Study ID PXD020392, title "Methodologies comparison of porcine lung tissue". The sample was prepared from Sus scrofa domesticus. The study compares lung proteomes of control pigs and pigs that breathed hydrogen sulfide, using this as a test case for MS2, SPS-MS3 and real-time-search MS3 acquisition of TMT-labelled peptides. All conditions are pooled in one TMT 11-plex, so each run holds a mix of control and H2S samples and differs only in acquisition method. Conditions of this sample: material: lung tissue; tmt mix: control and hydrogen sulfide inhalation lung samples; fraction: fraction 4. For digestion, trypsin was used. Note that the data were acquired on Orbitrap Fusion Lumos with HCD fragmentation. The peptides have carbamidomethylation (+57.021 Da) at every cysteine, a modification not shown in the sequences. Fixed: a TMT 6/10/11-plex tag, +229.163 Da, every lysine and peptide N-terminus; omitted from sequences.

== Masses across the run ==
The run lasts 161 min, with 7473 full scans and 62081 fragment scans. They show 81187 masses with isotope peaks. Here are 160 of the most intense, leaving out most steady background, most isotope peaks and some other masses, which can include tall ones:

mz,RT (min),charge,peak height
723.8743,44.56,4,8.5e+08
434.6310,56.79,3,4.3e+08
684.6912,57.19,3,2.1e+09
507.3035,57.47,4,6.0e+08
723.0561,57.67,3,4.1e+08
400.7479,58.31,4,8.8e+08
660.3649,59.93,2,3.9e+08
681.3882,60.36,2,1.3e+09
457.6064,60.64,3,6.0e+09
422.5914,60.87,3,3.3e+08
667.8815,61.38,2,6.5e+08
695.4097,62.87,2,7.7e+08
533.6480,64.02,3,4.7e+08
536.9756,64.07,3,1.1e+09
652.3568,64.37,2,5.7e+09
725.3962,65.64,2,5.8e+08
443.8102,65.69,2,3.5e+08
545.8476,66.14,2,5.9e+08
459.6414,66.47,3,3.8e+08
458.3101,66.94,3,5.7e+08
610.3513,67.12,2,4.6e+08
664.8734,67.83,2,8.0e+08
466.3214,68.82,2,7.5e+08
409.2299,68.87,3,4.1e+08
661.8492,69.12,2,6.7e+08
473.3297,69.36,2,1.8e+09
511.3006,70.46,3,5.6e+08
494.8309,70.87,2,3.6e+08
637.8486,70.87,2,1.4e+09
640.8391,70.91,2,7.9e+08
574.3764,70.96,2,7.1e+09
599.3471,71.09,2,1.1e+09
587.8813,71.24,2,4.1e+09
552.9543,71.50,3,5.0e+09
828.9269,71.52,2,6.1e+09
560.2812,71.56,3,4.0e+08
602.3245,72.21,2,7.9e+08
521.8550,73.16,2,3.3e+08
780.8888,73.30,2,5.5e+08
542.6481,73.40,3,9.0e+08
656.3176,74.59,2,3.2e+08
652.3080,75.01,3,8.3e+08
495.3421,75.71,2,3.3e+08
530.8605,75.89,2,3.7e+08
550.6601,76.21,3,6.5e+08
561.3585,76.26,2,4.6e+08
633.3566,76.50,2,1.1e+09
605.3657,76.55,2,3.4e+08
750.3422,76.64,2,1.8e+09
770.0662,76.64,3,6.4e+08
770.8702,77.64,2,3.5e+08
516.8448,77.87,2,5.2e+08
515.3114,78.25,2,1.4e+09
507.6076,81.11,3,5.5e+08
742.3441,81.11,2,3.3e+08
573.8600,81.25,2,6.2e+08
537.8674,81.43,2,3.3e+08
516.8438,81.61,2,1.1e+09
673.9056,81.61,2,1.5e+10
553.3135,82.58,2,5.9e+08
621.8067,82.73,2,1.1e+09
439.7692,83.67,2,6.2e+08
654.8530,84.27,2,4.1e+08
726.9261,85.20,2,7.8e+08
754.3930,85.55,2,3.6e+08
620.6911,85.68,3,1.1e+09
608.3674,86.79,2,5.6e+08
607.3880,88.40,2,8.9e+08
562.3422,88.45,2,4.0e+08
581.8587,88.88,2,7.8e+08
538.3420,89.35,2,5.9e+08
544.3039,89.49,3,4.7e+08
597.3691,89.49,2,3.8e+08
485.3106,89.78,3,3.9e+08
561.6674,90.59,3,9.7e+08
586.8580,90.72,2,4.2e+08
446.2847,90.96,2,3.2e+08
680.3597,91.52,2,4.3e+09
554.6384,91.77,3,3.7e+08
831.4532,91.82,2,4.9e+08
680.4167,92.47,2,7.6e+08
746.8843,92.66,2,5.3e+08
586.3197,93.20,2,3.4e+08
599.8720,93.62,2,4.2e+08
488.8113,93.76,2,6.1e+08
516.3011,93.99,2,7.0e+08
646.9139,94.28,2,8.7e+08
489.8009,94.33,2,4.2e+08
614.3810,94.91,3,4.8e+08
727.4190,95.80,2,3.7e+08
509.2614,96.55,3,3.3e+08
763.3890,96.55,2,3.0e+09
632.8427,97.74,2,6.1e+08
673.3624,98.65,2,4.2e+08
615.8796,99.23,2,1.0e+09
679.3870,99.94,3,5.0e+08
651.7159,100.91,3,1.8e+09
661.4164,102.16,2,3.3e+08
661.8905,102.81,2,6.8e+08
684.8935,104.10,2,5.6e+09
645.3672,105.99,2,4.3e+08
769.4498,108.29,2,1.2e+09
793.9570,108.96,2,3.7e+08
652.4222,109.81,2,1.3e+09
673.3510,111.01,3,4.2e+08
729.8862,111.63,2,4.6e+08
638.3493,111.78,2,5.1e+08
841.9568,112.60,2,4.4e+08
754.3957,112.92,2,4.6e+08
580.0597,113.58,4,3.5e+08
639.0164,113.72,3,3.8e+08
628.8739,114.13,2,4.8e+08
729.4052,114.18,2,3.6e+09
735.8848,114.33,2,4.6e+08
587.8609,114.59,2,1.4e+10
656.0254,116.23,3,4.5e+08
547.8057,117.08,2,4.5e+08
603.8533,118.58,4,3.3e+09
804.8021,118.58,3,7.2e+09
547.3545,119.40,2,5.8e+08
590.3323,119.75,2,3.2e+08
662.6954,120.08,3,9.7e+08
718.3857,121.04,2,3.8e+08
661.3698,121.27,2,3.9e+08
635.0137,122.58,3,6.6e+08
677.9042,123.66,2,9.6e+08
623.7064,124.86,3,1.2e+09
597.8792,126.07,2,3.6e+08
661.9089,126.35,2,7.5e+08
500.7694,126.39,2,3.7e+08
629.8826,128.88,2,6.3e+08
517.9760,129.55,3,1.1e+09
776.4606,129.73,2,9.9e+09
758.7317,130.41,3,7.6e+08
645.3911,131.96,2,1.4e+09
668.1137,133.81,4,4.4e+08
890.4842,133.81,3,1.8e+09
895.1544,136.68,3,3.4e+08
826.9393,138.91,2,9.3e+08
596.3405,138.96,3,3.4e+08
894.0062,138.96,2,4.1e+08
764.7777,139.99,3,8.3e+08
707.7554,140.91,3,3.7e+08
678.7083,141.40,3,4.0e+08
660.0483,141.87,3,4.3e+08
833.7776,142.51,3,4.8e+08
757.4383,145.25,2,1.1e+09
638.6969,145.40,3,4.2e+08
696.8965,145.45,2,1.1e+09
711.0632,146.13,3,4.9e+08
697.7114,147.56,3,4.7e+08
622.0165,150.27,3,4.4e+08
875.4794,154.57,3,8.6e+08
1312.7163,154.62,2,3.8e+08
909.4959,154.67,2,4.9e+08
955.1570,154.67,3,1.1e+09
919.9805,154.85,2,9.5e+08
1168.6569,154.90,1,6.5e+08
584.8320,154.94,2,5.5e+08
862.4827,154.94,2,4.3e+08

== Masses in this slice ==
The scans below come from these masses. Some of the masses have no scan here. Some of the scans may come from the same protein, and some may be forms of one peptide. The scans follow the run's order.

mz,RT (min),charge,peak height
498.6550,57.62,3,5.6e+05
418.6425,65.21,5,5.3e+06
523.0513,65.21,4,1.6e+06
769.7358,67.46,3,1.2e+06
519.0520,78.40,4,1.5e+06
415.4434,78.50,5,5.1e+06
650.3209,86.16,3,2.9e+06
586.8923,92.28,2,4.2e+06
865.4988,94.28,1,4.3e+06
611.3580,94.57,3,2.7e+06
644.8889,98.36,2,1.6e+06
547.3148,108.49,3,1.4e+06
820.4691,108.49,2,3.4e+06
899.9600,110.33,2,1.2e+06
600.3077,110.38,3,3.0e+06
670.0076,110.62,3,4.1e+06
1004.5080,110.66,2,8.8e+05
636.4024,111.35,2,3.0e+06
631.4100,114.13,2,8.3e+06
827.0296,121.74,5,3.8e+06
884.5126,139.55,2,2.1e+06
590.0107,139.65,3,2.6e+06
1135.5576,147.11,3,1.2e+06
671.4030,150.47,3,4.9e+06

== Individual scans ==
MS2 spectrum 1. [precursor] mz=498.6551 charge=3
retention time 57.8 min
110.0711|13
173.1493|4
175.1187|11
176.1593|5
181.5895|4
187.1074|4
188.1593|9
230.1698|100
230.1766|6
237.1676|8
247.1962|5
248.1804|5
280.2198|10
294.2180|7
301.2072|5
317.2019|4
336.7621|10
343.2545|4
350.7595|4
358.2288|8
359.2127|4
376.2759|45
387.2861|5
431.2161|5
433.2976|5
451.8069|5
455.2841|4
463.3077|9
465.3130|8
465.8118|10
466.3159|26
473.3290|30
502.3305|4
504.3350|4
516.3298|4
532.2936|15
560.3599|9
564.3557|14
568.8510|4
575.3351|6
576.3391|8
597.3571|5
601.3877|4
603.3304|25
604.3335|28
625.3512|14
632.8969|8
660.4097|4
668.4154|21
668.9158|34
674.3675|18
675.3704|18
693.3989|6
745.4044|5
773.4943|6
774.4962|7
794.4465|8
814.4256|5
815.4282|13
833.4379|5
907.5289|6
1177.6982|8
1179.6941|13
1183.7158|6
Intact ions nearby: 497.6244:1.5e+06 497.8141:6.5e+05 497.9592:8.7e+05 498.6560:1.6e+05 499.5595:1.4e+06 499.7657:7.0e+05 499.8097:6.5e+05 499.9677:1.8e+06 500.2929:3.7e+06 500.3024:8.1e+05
Peaks accounted for: y1 +K = 376.2759, y2 +S = 463.3077, y3 +T = 564.3557, y4 +E = 693.3989, y5 +T = 794.4465, y6 +L = 907.5289, b1++ +K = 294.2180, b2++ +L = 350.7595, b5++ +TET = 516.3298, whole tag = 230.1698
Peptide: KLTETSK (99%)
Probably mixed in: SGTGAAASVSPK/3 at m/z 497.62, with y2 = 473.3290, b4 = 532.2936, y3 = 560.3599, b5 = 603.3304, b6 = 674.3675, b7 = 745.4044

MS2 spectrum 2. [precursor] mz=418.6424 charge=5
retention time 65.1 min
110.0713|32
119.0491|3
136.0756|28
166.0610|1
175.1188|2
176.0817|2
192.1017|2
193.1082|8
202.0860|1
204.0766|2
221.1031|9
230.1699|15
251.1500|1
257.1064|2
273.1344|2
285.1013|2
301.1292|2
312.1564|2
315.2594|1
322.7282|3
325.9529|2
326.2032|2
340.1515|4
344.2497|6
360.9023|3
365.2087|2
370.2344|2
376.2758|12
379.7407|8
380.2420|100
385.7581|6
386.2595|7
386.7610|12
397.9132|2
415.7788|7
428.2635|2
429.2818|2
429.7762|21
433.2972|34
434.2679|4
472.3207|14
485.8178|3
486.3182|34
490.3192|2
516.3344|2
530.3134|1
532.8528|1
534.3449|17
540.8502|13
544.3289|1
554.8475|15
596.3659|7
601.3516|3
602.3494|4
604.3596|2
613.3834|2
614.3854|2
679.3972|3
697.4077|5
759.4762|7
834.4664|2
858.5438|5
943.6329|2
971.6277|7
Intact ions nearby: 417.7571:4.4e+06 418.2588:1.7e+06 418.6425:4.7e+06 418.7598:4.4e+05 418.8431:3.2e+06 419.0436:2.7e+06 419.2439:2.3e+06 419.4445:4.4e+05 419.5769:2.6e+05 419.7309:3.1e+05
Peaks accounted for: y1 +K = 376.2758, y2 +G = 433.2972, y3 +T = 534.3449, y4 +Y = 697.4077, y5 +H = 834.4664, b2++ +KG = 322.7282, b3 +D = 759.4762, b3++ = 380.2420, b4 +V = 858.5438, b4++ = 429.7762, b5 +L = 971.6277, b5++ = 486.3182, b6++ +H = 554.8475, b6+++ = 370.2344, y3-H2O = 516.3344, y4-H2O = 679.3972, a5 = 943.6329, internal-LH = 251.1500, internal-HM[Oxidation]-CO = 257.1064, internal-HY-CO = 273.1344, internal-HM[Oxidation] = 285.1013, internal-HY = 301.1292, imm H = 110.0713, imm Y = 136.0756, whole tag = 230.1699
Peptide: KGDVLHM[Oxidation]HYTGK (99%)

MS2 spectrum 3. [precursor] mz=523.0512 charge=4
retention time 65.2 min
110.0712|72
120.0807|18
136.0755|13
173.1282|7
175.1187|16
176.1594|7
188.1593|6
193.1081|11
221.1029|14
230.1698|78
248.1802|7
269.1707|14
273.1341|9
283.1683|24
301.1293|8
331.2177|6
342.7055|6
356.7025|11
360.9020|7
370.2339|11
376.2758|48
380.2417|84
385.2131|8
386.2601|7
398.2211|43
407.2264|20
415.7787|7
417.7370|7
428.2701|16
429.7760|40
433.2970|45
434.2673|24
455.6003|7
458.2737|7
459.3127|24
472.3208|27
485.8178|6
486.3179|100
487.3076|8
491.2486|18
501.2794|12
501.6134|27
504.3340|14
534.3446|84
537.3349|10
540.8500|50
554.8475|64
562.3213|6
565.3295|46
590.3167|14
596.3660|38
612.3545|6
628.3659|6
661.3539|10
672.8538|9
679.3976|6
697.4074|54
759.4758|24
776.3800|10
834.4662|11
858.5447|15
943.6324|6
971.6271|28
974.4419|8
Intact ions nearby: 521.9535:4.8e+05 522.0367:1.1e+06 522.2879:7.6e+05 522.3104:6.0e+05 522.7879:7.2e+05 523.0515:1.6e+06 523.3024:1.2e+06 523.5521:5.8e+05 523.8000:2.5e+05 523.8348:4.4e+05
Same neutral mass as scan 2, in a different charge state and at about the same time. The peaks in common include scan 2's b5++, b6++, b6+++, y1, y2, y3, y4 and y5.
Peaks accounted for: y1 +K = 376.2758, y2 +G = 433.2970, y3 +T = 534.3446, y4 +Y = 697.4074, y5 +H = 834.4662, y5++ = 417.7370, b3 +KGD = 759.4758, b3++ = 380.2417, b4 +V = 858.5447, b4++ = 429.7760, b5 +L = 971.6271, b5++ = 486.3179, b6++ +H = 554.8475, b6+++ = 370.2339, b7++ +M[Oxidation] = 628.3659, y4-H2O = 679.3976, a5 = 943.6324, internal-HY-CO = 273.1341, internal-HY = 301.1293, imm H = 110.0712, imm Y = 136.0755, whole tag = 230.1698
Peptide: KGDVLHM[Oxidation]HYTGK (99%)

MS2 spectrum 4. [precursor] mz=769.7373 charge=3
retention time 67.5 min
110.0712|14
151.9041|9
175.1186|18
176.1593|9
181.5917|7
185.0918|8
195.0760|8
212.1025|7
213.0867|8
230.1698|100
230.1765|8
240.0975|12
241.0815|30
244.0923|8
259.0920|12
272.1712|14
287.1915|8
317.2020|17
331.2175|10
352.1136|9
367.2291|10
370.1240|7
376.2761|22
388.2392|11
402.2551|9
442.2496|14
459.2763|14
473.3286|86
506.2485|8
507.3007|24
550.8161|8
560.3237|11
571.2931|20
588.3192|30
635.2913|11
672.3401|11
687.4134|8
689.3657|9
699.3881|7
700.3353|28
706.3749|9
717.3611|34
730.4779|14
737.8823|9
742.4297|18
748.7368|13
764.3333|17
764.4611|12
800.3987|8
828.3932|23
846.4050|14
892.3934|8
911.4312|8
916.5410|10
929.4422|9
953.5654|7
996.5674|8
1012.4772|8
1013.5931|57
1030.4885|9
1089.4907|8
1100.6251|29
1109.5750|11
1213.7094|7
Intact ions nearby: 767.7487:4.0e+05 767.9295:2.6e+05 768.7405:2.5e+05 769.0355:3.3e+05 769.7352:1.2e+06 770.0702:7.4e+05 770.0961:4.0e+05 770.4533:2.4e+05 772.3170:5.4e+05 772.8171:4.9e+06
Peaks accounted for: y1 +R = 175.1186, y2 +P = 272.1712, y4 +TK = 730.4779, y6 +GE = 916.5410, y7 +P = 1013.5931, y7++ = 507.3007, y8 +S = 1100.6251, y8++ = 550.8161, y9 +L = 1213.7094, b2 +M[Oxidation]E = 506.2485, b3 +E = 635.2913, b4 +E = 764.3333, b5 +Q = 892.3934, y7-NH3 = 996.5674, b2-CH4SO = 442.2496, b3-CH4SO = 571.2931, b4-CH4SO = 700.3353, b5-CH4SO = 828.3932, b6-CH4SO = 929.4422, b7-CH4SO = 1030.4885, internal-PGETK = 742.4297, whole tag = 230.1698
Peptide: M[Oxidation]EEEQTTLSPGETKPR (99%)

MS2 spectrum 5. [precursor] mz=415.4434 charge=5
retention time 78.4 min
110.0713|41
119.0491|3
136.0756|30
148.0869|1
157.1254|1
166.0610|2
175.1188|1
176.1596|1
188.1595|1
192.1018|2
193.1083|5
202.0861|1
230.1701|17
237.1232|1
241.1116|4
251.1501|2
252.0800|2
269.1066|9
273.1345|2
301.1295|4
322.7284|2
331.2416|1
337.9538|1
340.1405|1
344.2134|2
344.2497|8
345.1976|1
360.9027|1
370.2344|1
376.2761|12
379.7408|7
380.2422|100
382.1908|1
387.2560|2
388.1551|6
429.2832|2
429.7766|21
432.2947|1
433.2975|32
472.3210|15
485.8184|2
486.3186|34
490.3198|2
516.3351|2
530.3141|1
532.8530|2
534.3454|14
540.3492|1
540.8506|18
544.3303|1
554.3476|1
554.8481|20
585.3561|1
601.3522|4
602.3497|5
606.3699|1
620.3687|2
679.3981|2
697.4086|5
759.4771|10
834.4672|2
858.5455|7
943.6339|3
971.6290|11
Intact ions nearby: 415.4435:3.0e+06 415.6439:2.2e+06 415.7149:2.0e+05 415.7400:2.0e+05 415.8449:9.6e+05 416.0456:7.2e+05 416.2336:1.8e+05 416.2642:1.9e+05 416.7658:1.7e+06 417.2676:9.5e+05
Compared with scan 2, this peptide measures about 16.00 Da lighter. The peaks in common include scan 2's b5++, b6++, b6+++, y1, y2, y3, y4 and y5.
Peaks accounted for: y1 +K = 376.2761, y2 +G = 433.2975, y3 +T = 534.3454, y4 +Y = 697.4086, y5 +H = 834.4672, b2++ +KG = 322.7284, b3 +D = 759.4771, b3++ = 380.2422, b4 +V = 858.5455, b4++ = 429.7766, b5 +L = 971.6290, b5++ = 486.3186, b6++ +H = 554.8481, b6+++ = 370.2344, b7++ +M = 620.3687, y3-H2O = 516.3351, y4-H2O = 679.3981, a5 = 943.6339, internal-HM-CO = 241.1116, internal-LH = 251.1501, internal-HM = 269.1066, internal-HY-CO = 273.1345, internal-HY = 301.1295, internal-LHM = 382.1908, imm H = 110.0713, imm Y = 136.0756, whole tag = 230.1701
Peptide: KGDVLHMHYTGK (99%)

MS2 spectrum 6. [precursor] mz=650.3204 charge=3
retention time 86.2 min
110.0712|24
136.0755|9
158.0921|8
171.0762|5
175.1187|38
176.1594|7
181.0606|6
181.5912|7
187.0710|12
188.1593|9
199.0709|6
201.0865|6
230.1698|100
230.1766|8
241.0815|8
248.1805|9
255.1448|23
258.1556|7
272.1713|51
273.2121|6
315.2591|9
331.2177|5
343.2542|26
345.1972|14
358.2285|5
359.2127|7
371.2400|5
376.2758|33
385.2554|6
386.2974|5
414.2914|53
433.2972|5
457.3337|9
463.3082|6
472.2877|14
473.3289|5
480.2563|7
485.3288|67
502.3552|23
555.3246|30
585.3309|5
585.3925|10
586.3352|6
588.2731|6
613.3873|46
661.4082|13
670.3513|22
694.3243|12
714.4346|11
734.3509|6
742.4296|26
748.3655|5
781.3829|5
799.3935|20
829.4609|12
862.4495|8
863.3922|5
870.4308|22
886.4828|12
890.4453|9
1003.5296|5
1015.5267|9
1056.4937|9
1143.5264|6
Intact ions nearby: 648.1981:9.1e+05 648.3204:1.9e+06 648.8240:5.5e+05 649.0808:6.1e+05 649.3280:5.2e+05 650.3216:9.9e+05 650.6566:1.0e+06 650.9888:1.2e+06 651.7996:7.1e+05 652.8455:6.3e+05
Peaks accounted for: y1 +R = 175.1187, y2 +P = 272.1713, y3 +I = 385.2554, y4 +S = 472.2877, y6 +DM[Oxidation] = 734.3509, y7 +E = 863.3922, b1 +L = 343.2542, b2 +A = 414.2914, b3 +A = 485.3288, b4 +Q = 613.3873, b5 +E = 742.4296, b6 +S = 829.4609, b7 +G = 886.4828, b8 +E = 1015.5267, y1-NH3 = 158.0921, y2-NH3 = 255.1448, y5-CH4SO = 555.3246, y6-CH4SO = 670.3513, y7-CH4SO = 799.3935, y8-CH4SO = 870.4308, y10-CH4SO = 1056.4937, y11-CH4SO = 1143.5264, a1 = 315.2591, a2 = 386.2974, a3 = 457.3337, a4 = 585.3925, a5 = 714.4346, internal-GE = 187.0710, internal-EA = 201.0865, whole tag = 230.1698
Peptide: LAAQESGEAEDM[Oxidation]SIPR (99%)

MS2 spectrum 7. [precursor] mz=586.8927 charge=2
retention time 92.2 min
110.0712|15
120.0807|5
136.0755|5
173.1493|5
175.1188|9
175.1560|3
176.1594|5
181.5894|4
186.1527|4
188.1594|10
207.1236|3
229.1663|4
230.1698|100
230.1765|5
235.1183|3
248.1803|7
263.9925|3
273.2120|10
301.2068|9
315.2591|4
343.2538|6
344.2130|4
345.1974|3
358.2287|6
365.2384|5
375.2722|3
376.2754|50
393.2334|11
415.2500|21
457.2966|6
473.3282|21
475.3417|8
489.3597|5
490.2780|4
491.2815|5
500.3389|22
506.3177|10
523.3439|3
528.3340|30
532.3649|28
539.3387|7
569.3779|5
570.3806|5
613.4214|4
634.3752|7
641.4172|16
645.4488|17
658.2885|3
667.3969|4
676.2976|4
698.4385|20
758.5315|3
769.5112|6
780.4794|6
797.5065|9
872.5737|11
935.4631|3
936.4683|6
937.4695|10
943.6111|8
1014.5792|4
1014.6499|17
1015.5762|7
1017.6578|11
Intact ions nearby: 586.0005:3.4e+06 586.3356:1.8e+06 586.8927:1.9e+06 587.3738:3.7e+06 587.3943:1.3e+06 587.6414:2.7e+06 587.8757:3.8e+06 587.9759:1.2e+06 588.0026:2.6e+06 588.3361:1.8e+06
Peaks accounted for: y1 +K = 376.2754, y2 +V = 475.3417, y3 +G = 532.3649, y4 +I = 645.4488, y6 +VQ = 872.5737, b1 +A = 301.2068, b3 +VQ = 528.3340, b4 +I = 641.4172, b5 +G = 698.4385, b6 +V = 797.5065, b6-NH3 = 780.4794, a1 = 273.2120, a3 = 500.3389, a4 = 613.4214, a6 = 769.5112, whole tag = 230.1698
Peptide: AVQIGVK (60%)

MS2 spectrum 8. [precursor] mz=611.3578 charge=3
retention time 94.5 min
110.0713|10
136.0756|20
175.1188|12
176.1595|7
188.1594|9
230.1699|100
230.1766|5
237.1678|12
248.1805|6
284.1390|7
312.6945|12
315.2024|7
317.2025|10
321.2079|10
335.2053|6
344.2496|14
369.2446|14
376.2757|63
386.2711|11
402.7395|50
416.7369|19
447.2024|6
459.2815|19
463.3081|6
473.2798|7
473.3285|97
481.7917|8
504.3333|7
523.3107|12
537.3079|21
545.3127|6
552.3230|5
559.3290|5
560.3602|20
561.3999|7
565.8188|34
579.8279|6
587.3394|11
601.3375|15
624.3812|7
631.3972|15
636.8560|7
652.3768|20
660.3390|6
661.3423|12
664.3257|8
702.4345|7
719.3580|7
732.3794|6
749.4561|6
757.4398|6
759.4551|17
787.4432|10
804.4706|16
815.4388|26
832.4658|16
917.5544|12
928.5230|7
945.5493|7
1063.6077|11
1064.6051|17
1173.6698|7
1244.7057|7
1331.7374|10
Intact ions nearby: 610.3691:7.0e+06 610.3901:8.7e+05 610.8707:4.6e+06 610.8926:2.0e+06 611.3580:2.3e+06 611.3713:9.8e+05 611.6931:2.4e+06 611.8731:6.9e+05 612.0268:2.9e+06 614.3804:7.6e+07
Peaks accounted for: y1 +K = 376.2757, y2 +P = 473.3285, y2++ = 237.1678, y3 +S = 560.3602, y4 +A = 631.3972, y5 +A = 702.4345, y6 +G = 759.4551, b1 +R = 386.2711, b3++ +PW = 335.2053, b4 +Y = 832.4658, b4++ = 416.7369, b5 +I = 945.5493, b5++ = 473.2798, b6++ +Q = 537.3079, b7++ +G = 565.8188, b8++ +A = 601.3375, b9++ +A = 636.8560, y10-H2O = 1331.7374, b3-NH3 = 652.3768, b4-NH3 = 815.4388, b5-NH3 = 928.5230, a4 = 804.4706, a5 = 917.5544, internal-PW = 284.1390, internal-PWY = 447.2024, imm Y = 136.0756, whole tag = 230.1699
Peptide: RPWYIQGAASPK (99%)

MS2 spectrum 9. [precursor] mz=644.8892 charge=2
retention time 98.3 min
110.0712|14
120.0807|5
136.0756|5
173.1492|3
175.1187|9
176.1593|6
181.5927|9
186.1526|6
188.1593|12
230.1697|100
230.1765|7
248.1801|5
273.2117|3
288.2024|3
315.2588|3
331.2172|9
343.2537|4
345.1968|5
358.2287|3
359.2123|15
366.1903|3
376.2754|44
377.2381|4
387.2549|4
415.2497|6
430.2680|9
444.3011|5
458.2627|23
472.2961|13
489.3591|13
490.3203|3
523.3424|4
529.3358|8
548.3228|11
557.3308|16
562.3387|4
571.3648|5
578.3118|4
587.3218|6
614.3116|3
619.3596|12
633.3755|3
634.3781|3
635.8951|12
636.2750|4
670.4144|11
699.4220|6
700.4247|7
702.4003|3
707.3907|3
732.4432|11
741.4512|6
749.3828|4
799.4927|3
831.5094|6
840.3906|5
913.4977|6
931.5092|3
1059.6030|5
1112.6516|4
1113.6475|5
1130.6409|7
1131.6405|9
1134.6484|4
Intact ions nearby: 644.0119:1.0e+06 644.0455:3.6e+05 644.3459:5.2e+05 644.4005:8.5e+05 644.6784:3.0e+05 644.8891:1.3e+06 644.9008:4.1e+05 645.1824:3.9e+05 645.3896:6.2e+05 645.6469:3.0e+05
Peaks accounted for: y1 +K = 376.2754, y3 +GD = 548.3228, y4 +A = 619.3596, y5 +L = 732.4432, y6 +V = 831.5094, b2 +PM = 458.2627, b3 +V = 557.3308, b4 +L = 670.4144, b5 +A = 741.4512, b7 +GD = 913.4977, a2 = 430.2680, a3 = 529.3358, whole tag = 230.1697
Peptide: PMVLAGDK (98%)

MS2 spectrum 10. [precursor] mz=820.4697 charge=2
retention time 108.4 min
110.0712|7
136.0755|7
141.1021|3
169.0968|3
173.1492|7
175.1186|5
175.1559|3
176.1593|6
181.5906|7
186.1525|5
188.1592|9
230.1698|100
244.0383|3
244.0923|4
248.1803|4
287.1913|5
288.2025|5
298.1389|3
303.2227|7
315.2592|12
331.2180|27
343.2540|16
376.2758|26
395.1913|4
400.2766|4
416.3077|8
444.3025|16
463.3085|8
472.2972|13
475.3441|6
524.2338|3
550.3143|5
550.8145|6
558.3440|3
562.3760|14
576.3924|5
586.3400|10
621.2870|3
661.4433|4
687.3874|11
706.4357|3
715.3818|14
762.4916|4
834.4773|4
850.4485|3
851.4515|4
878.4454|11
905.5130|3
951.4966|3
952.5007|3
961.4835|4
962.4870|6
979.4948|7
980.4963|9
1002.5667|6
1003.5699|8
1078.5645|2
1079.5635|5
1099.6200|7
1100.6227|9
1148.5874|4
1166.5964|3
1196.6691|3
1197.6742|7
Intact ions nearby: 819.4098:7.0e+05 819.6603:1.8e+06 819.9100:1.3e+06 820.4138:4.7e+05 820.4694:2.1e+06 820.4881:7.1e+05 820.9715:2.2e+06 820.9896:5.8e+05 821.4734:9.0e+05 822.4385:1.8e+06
Peaks accounted for: y1 +K = 376.2758, y2 +V = 475.3441, y3 +S = 562.3760, y4 +V = 661.4433, y5 +T = 762.4916, b1 +L = 343.2540, b2 +E = 472.2972, b3 +N = 586.3400, b4 +E = 715.3818, b5 +Y = 878.4454, b6 +T = 979.4948, b7 +V = 1078.5645, b6-H2O = 961.4835, a1 = 315.2592, a2 = 444.3025, a3 = 558.3440, a4 = 687.3874, a5 = 850.4485, a6 = 951.4966, imm Y = 136.0755, whole tag = 230.1698, a6 isotope = 952.5007, b6 isotope = 980.4963
Peptide: LENEYTVSVK (99%)

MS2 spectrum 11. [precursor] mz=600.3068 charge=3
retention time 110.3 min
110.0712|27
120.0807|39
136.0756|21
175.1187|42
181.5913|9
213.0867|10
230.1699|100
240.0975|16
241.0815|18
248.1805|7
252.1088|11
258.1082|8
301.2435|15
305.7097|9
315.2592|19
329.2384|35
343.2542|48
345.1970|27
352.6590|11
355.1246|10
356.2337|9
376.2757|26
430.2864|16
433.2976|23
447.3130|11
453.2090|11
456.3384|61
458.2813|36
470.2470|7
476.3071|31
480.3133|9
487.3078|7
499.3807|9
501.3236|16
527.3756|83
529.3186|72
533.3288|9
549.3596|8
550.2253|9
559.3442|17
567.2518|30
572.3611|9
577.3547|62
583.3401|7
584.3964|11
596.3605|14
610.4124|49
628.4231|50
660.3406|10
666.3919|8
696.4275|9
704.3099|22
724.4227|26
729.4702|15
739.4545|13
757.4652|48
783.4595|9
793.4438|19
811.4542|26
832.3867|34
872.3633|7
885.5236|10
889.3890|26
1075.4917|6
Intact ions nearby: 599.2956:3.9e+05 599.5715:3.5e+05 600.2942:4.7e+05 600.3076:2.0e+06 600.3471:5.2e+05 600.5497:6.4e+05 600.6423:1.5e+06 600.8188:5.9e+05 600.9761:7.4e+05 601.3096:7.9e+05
Peaks accounted for: y1 +R = 175.1187, y3 +YD = 453.2090, y4 +N = 567.2518, y5 +H = 704.3099, y5++ = 352.6590, y7 +GQ = 889.3890, y9 +SV = 1075.4917, b1 +V = 329.2384, b2 +F = 476.3071, b3 +T = 577.3547, b4 +F = 724.4227, b5 +S = 811.4542, y4-NH3 = 550.2253, y7-NH3 = 872.3633, b3-H2O = 559.3442, b5-H2O = 793.4438, a1 = 301.2435, a3 = 549.3596, a4 = 696.4275, a5 = 783.4595, imm H = 110.0712, imm F = 120.0807, imm Y = 136.0756, whole tag = 230.1699
Peptide: VFTFSVGQHNYDR (99%)

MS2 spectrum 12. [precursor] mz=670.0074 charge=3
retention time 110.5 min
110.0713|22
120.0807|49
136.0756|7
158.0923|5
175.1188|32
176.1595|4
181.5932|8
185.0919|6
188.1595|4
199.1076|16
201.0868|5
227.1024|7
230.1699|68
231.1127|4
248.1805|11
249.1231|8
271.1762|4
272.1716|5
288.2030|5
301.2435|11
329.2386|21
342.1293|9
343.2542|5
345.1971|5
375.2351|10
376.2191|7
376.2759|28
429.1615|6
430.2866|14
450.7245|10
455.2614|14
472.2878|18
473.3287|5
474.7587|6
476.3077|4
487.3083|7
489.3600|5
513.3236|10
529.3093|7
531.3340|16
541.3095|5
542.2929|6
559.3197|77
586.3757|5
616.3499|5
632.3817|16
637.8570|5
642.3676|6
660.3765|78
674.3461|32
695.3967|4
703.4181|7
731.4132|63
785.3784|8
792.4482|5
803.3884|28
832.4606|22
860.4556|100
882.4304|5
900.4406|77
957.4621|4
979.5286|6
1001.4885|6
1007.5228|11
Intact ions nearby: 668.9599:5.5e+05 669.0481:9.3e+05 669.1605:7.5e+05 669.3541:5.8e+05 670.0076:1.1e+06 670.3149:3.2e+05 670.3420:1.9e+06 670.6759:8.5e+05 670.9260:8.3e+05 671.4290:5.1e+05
Peaks accounted for: y1 +R = 175.1188, y2 +I = 288.2030, y3 +S = 375.2351, y4 +P = 472.2878, y5 +S = 559.3197, y6 +D = 674.3461, y7 +E = 803.3884, y8 +P = 900.4406, y8++ = 450.7245, y9 +T = 1001.4885, b1 +V = 329.2386, b2 +T = 430.2866, b3 +T = 531.3340, b4 +E = 660.3765, b5 +A = 731.4132, b6 +E = 860.4556, b7 +F = 1007.5228, y1-NH3 = 158.0923, y2-NH3 = 271.1762, y4-NH3 = 455.2614, y5-H2O = 541.3095, y5-NH3 = 542.2929, y7-H2O = 785.3784, y8-H2O = 882.4304, b3-H2O = 513.3236, b4-H2O = 642.3676, a1 = 301.2435, a4 = 632.3817, a5 = 703.4181, a6 = 832.4606, a7 = 979.5286, internal-SP = 185.0919, internal-TP = 199.1076, internal-EA = 201.0868, internal-PE = 227.1024, internal-FT-H2O = 231.1127, internal-FT = 249.1231, internal-PED = 342.1293, internal-PEDS = 429.1615, imm F = 120.0807, whole tag = 230.1699
Peptide: VTTEAEFTPEDSPSIR (99%)

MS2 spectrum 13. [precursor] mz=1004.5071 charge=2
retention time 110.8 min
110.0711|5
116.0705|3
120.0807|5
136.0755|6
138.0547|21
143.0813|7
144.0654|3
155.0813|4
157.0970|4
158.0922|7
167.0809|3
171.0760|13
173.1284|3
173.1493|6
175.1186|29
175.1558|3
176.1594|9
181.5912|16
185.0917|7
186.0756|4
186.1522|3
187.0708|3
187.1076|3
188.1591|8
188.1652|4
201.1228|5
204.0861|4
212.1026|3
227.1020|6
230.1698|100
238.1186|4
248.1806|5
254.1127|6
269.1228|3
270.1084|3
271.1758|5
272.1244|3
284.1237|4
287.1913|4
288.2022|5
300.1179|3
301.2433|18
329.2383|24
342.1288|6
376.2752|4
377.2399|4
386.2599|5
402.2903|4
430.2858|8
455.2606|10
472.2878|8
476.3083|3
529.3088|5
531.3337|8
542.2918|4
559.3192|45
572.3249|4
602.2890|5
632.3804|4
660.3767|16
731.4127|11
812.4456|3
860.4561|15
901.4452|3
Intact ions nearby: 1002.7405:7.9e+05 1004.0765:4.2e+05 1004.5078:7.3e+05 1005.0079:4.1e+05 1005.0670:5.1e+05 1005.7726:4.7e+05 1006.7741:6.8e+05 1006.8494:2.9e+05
The same neutral mass as scan 12, at another charge and at about the same time. Recurring here: scan 12's b3, b4, b5, b6, y1, y2, y4 and y5.
Peaks accounted for: y1 +R = 175.1186, y2 +I = 288.2022, y4 +PS = 472.2878, y5 +S = 559.3192, b1 +V = 329.2383, b2 +T = 430.2858, b3 +T = 531.3337, b4 +E = 660.3767, b5 +A = 731.4127, b6 +E = 860.4561, y1-NH3 = 158.0922, y2-NH3 = 271.1758, y4-NH3 = 455.2606, y5-NH3 = 542.2918, a1 = 301.2433, a2 = 402.2903, a4 = 632.3804, internal-SPS-H2O = 254.1127, internal-SPS = 272.1244, internal-DSP = 300.1179, internal-PED = 342.1288, imm F = 120.0807, whole tag = 230.1698
Peptide: VTTEAEFTPEDSPSIR (99%)

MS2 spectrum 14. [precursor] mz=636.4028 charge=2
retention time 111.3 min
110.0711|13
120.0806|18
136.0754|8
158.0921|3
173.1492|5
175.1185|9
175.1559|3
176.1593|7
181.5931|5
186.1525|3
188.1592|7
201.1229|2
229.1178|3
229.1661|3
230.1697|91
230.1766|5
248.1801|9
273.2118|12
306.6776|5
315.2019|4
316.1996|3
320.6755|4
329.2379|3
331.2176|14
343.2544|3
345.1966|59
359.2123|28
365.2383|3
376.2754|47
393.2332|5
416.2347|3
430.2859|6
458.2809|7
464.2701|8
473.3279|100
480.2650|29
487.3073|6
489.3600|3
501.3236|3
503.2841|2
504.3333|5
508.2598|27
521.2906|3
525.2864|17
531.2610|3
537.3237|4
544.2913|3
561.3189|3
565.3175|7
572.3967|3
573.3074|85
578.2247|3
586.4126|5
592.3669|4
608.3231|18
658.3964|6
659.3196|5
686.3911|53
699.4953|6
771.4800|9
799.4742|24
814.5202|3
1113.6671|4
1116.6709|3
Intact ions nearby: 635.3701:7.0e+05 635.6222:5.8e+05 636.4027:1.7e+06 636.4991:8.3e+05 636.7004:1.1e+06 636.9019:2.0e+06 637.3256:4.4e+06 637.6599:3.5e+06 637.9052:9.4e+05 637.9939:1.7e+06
Peaks accounted for: y1 +K = 376.2754, y2 +P = 473.3279, y3 +I = 586.4126, y4 +L = 699.4953, y5 +D = 814.5202, b1 +E = 359.2123, b2 +V = 458.2809, b3 +D = 573.3074, b4 +L = 686.3911, b5 +I = 799.4742, a1 = 331.2176, a2 = 430.2859, a4 = 658.3964, a5 = 771.4800, internal-DL-CO = 201.1229, internal-DL = 229.1178, whole tag = 230.1697
Peptide: EVDLIPK (99%)

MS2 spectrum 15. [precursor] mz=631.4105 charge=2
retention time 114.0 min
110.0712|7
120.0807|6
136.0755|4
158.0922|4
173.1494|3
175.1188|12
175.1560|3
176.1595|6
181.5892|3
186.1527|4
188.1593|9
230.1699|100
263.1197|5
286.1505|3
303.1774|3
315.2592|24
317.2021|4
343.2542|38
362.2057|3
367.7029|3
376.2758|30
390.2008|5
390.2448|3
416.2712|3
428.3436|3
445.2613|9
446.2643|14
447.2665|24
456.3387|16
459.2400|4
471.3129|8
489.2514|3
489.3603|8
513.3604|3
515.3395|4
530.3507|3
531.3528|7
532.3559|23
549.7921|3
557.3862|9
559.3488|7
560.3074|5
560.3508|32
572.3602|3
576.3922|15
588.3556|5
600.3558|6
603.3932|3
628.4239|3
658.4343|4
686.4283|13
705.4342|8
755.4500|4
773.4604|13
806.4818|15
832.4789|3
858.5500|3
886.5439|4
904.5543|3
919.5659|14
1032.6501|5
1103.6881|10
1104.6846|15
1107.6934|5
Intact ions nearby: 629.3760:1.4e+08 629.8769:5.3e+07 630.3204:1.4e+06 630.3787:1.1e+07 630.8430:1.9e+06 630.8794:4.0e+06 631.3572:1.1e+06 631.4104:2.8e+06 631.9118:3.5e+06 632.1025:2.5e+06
Peaks accounted for: y1 +K = 376.2758, y2 +L = 489.3603, y3 +S = 576.3922, y4 +E = 705.4342, y5 +T = 806.4818, y6 +L = 919.5659, b1 +L = 343.2542, b2 +L = 456.3387, b3 +T = 557.3862, b4 +E = 686.4283, b5 +S = 773.4604, b6 +L = 886.5439, b5-H2O = 755.4500, a1 = 315.2592, a2 = 428.3436, a4 = 658.4343, a6 = 858.5500, whole tag = 230.1699
Peptide: LLTESLK (99%)

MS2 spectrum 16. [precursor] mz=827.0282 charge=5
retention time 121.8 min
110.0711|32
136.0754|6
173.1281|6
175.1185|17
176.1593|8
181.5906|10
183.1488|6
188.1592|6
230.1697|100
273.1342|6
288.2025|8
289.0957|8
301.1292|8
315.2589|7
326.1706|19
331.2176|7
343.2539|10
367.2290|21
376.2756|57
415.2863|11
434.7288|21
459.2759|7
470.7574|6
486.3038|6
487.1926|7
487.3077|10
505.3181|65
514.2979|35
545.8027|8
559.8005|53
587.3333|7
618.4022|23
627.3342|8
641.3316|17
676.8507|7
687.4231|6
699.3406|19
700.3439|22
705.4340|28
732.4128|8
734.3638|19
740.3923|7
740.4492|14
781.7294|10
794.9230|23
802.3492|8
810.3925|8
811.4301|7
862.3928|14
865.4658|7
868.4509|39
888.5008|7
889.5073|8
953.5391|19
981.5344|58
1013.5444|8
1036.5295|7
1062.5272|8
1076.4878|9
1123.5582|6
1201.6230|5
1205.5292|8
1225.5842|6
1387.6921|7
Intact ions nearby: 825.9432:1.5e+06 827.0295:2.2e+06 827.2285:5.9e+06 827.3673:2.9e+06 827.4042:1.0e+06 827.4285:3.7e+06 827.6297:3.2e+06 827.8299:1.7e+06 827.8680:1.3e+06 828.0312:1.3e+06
Peaks accounted for: y1 +K = 376.2756, y2 +E = 505.3181, y3 +L = 618.4022, y4 +S = 705.4340, y5 +C = 865.4658, y7 +GN = 1036.5295, y8 +S = 1123.5582, b1 +H = 367.2290, b2 +F = 514.2979, b4 +PE = 740.3923, b5 +A = 811.4301, b6 +G = 868.4509, b6++ = 434.7288, b7 +I = 981.5344, b8++ +H = 559.8005, b9++ +Y = 641.3316, b10++ +A = 676.8507, b11++ +D = 734.3638, b18+++ = 781.7294, y2-H2O = 487.3077, y4-H2O = 687.4231, a2 = 486.3038, a7 = 953.5391, internal-HY-CO = 273.1342, internal-HY = 301.1292, internal-PLD = 326.1706, internal-GK = 415.2863, internal-HYAD = 487.1926, internal-GDGK = 587.3333, imm H = 110.0711, imm Y = 136.0754, whole tag = 230.1697
Peptide: HFPEAGIHYADSTTGDGKPLDVQLSGNCSLEK (99%)

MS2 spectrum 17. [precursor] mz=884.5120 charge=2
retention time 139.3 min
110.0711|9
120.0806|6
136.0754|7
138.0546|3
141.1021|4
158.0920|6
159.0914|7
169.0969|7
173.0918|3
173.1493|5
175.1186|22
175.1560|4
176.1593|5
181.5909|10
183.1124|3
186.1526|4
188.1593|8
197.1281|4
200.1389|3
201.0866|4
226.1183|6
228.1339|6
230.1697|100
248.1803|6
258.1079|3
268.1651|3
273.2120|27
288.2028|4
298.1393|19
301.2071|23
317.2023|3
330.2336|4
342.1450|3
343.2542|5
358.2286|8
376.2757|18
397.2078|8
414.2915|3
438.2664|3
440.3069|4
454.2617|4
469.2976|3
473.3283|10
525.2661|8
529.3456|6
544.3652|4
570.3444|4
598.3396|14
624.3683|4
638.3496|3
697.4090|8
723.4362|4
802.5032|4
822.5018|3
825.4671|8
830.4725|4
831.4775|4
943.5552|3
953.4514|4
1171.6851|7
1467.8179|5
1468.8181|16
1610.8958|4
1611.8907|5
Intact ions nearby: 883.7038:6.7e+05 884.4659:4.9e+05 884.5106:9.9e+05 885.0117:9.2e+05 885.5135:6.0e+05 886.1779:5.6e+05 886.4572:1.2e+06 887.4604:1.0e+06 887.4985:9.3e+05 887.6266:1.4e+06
Peaks accounted for: y1 +R = 175.1186, y2 +L = 288.2028, y4 +QL = 529.3456, y7 +TAE = 830.4725, y8 +I = 943.5552, y13 = 1467.8179, b1 +A = 301.2071, b3 +PA = 469.2976, b4 +E = 598.3396, b5 +V = 697.4090, b6 +Q = 825.4671, y1-NH3 = 158.0920, a1 = 273.2120, a4 = 570.3444, internal-PAE = 298.1393, internal-PAEV = 397.2078, internal-PAEVQ = 525.2661, internal-PAEVQI = 638.3496, whole tag = 230.1697, y7 isotope = 831.4775
Peptide: APAEVQITAEQLLR (99%)

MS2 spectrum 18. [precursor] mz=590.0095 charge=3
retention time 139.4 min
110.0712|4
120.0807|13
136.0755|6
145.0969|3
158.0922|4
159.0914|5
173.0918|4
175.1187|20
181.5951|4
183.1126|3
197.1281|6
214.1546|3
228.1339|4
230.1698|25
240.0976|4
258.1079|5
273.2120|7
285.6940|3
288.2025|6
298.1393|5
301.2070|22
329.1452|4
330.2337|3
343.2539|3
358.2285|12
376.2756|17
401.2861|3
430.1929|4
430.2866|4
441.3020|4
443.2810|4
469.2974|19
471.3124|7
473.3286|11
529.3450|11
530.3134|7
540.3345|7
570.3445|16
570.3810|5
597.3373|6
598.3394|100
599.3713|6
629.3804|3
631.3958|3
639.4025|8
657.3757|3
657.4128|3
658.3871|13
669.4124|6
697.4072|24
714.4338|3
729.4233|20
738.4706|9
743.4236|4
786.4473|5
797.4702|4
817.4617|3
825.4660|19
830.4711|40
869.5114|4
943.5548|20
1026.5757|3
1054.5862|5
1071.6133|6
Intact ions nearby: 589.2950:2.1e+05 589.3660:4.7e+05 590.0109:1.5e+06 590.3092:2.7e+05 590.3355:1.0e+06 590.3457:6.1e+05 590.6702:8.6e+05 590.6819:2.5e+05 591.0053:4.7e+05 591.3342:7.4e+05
Same neutral mass as scan 17, in a different charge state and at about the same time. Recurring here: scan 17's b4, b5, b6, y1, y2, y4, y7 and y8.
Peaks accounted for: y1 +R = 175.1187, y2 +L = 288.2025, y3 +L = 401.2861, y4 +Q = 529.3450, y5 +E = 658.3871, y6 +A = 729.4233, y7 +T = 830.4711, y8 +I = 943.5548, y9 +Q = 1071.6133, b1 +A = 301.2070, b3 +PA = 469.2974, b4 +E = 598.3394, b5 +V = 697.4072, b6 +Q = 825.4660, y1-NH3 = 158.0922, y9-NH3 = 1054.5862, a1 = 273.2120, a3 = 441.3020, a4 = 570.3445, a5 = 669.4124, a6 = 797.4702, internal-TA-CO = 145.0969, internal-TA = 173.0918, internal-VQ = 228.1339, internal-EQ-H2O = 240.0976, internal-EQ = 258.1079, internal-PAE = 298.1393, internal-AEQ = 329.1452, internal-TAEQ = 430.1929, whole tag = 230.1698
Peptide: APAEVQITAEQLLR (99%)

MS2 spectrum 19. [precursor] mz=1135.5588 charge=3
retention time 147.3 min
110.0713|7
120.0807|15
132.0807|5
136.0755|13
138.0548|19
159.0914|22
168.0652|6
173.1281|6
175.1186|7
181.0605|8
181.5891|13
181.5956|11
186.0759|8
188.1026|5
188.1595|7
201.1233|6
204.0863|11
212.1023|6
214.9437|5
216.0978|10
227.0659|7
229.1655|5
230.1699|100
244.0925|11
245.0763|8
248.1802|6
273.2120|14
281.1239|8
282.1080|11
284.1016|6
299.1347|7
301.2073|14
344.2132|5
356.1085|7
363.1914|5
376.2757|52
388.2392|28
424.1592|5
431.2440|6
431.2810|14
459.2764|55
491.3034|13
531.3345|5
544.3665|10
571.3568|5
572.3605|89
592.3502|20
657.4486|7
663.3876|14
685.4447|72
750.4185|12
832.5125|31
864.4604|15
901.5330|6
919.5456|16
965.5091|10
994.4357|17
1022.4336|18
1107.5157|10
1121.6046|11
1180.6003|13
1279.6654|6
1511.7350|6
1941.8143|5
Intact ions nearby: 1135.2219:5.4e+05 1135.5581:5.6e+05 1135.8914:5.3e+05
Peaks accounted for: y1 +K = 376.2757, y2 +D = 491.3034, y3 +T = 592.3502, y4 +A = 663.3876, y5 +S = 750.4185, y6 +N = 864.4604, y7 +T = 965.5091, y9 +SQ = 1180.6003, y10 +V = 1279.6654, b1 +A = 301.2073, b2 +S = 388.2392, b3 +A = 459.2764, b4 +L = 572.3605, b5 +L = 685.4447, b6 +F = 832.5125, b7 +S = 919.5456, b9 +SD = 1121.6046, b7-H2O = 901.5330, a1 = 273.2120, a3 = 431.2810, a4 = 544.3665, a5 = 657.4486, internal-TV-CO = 173.1281, internal-NT-CO = 188.1026, internal-TV = 201.1233, internal-NT = 216.0978, internal-DE-H2O = 227.0659, internal-DQ = 244.0925, internal-DE = 245.0763, imm F = 120.0807, imm W = 159.0914, whole tag = 230.1699
Peptide: ASALLFSSDEEDQWNTTVSQTNSATDK isolated at M+1 (98%)

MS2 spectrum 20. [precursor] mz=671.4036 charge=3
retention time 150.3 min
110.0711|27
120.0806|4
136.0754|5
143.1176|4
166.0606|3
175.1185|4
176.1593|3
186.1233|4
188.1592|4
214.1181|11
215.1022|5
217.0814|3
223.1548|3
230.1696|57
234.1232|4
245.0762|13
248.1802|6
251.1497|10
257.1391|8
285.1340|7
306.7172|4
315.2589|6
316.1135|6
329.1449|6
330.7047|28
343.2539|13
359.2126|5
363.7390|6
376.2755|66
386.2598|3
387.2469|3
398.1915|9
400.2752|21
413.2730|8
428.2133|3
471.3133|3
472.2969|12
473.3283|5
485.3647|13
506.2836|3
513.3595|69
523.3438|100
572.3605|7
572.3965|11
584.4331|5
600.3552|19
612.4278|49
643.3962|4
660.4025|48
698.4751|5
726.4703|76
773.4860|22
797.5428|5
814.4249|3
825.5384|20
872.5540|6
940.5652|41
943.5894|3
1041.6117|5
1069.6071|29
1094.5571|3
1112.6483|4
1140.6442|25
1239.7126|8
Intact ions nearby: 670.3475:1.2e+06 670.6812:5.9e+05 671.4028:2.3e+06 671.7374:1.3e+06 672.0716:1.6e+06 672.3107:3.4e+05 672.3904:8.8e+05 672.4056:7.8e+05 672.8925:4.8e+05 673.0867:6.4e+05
Peaks accounted for: y1 +K = 376.2755, y2 +F = 523.3438, y3 +H = 660.4025, y3++ = 330.7047, y4 +L = 773.4860, y4++ = 387.2469, y5 +V = 872.5540, y6 +A = 943.5894, y6++ = 472.2969, b1 +L = 343.2539, b2 +G = 400.2752, b3 +I = 513.3595, b4 +V = 612.4278, b5 +N = 726.4703, b6 +V = 825.5384, b7 +D = 940.5652, b8 +E = 1069.6071, b9 +A = 1140.6442, b10 +V = 1239.7126, a1 = 315.2589, a3 = 485.3647, a4 = 584.4331, a5 = 698.4751, a6 = 797.5428, a8 = 1041.6117, a9 = 1112.6483, internal-VN-CO = 186.1233, internal-VN = 214.1181, internal-VD = 215.1022, internal-DE-CO = 217.0814, internal-LH-CO = 223.1548, internal-DE = 245.0762, internal-LH = 251.1497, internal-HF-CO = 257.1391, internal-HF = 285.1340, internal-DEA = 316.1135, internal-NVD = 329.1449, internal-VNVD = 428.2133, imm H = 110.0711, imm F = 120.0806, whole tag = 230.1696
Peptide: LGIVNVDEAVLHFK (99%)

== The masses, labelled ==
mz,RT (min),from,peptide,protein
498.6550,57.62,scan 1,KLTETSK,NDUFA10
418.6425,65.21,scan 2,KGDVLHM[Oxidation]HYTGK,FKBP2
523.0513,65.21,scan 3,KGDVLHM[Oxidation]HYTGK,FKBP2
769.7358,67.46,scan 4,M[Oxidation]EEEQTTLSPGETKPR,WASH complex subunit 2A (A0A4X1VE07)
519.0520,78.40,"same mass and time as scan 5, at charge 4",KGDVLHMHYTGK,FKBP2
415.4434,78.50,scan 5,KGDVLHMHYTGK,FKBP2
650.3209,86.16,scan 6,LAAQESGEAEDM[Oxidation]SIPR,WASH complex subunit 2A (A0A4X1VE07)
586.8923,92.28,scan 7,AVQIGVK (uncertain),"Deoxyribonuclease TATDN1 (A0A8D1ERT6), if the peptide is right"
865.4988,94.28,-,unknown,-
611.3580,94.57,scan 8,RPWYIQGAASPK,CACNA2D1
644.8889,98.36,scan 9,PMVLAGDK,CACNA2D1
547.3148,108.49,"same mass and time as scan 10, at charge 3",LENEYTVSVK,PIK3AP1
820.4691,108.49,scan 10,LENEYTVSVK,PIK3AP1
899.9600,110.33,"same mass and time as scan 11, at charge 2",VFTFSVGQHNYDR,CACNA2D1
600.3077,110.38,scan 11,VFTFSVGQHNYDR,CACNA2D1
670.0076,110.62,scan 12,VTTEAEFTPEDSPSIR,PIK3AP1
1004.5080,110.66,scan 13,VTTEAEFTPEDSPSIR,PIK3AP1
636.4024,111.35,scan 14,EVDLIPK,WASH complex subunit 2A (A0A4X1VE07)
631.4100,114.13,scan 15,LLTESLK,PIK3AP1
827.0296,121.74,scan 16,HFPEAGIHYADSTTGDGKPLDVQLSGNCSLEK,NDUFA10
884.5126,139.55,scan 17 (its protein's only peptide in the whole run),APAEVQITAEQLLR,CRNKL1 (rests on one peptide)
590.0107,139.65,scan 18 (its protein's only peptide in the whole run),APAEVQITAEQLLR,CRNKL1 (rests on one peptide)
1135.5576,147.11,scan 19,ASALLFSSDEEDQWNTTVSQTNSATDK isolated at M+1,WASH complex subunit 2A (A0A4X1VE07)
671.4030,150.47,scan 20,LGIVNVDEAVLHFK,PIK3AP1

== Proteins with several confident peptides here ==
- Scans 1 and 16: 2 peptides of NADH dehydrogenase [ubiquinone] 1 alpha subcomplex subunit 10, mitochondrial (NDUFA10, A0A8D2BUJ8). These scans cover residues 54-60 and 87-118 of its 522 residues.
- Scans 4, 6, 14 and 19: 4 peptides of WASH complex subunit 2A (LOC100522401, A0A4X1VE07). These scans cover residues 126-132, 305-320, 610-636 and 1045-1060 of its 1337 residues.
- Scans 8, 9 and 11: 3 peptides of Calcium voltage-gated channel auxiliary subunit alpha2delta 1 (CACNA2D1, A0A4X1SL12). These scans cover residues 241-252, 384-396 and 433-440 of its 1110 residues.
- Scans 10, 12, 13, 15 and 20: 4 peptides of Phosphoinositide 3-kinase adapter protein 1 (PIK3AP1, A0A4X1UFQ3). These scans cover residues 306-321, 326-335, 400-406 and 717-730 of its 905 residues.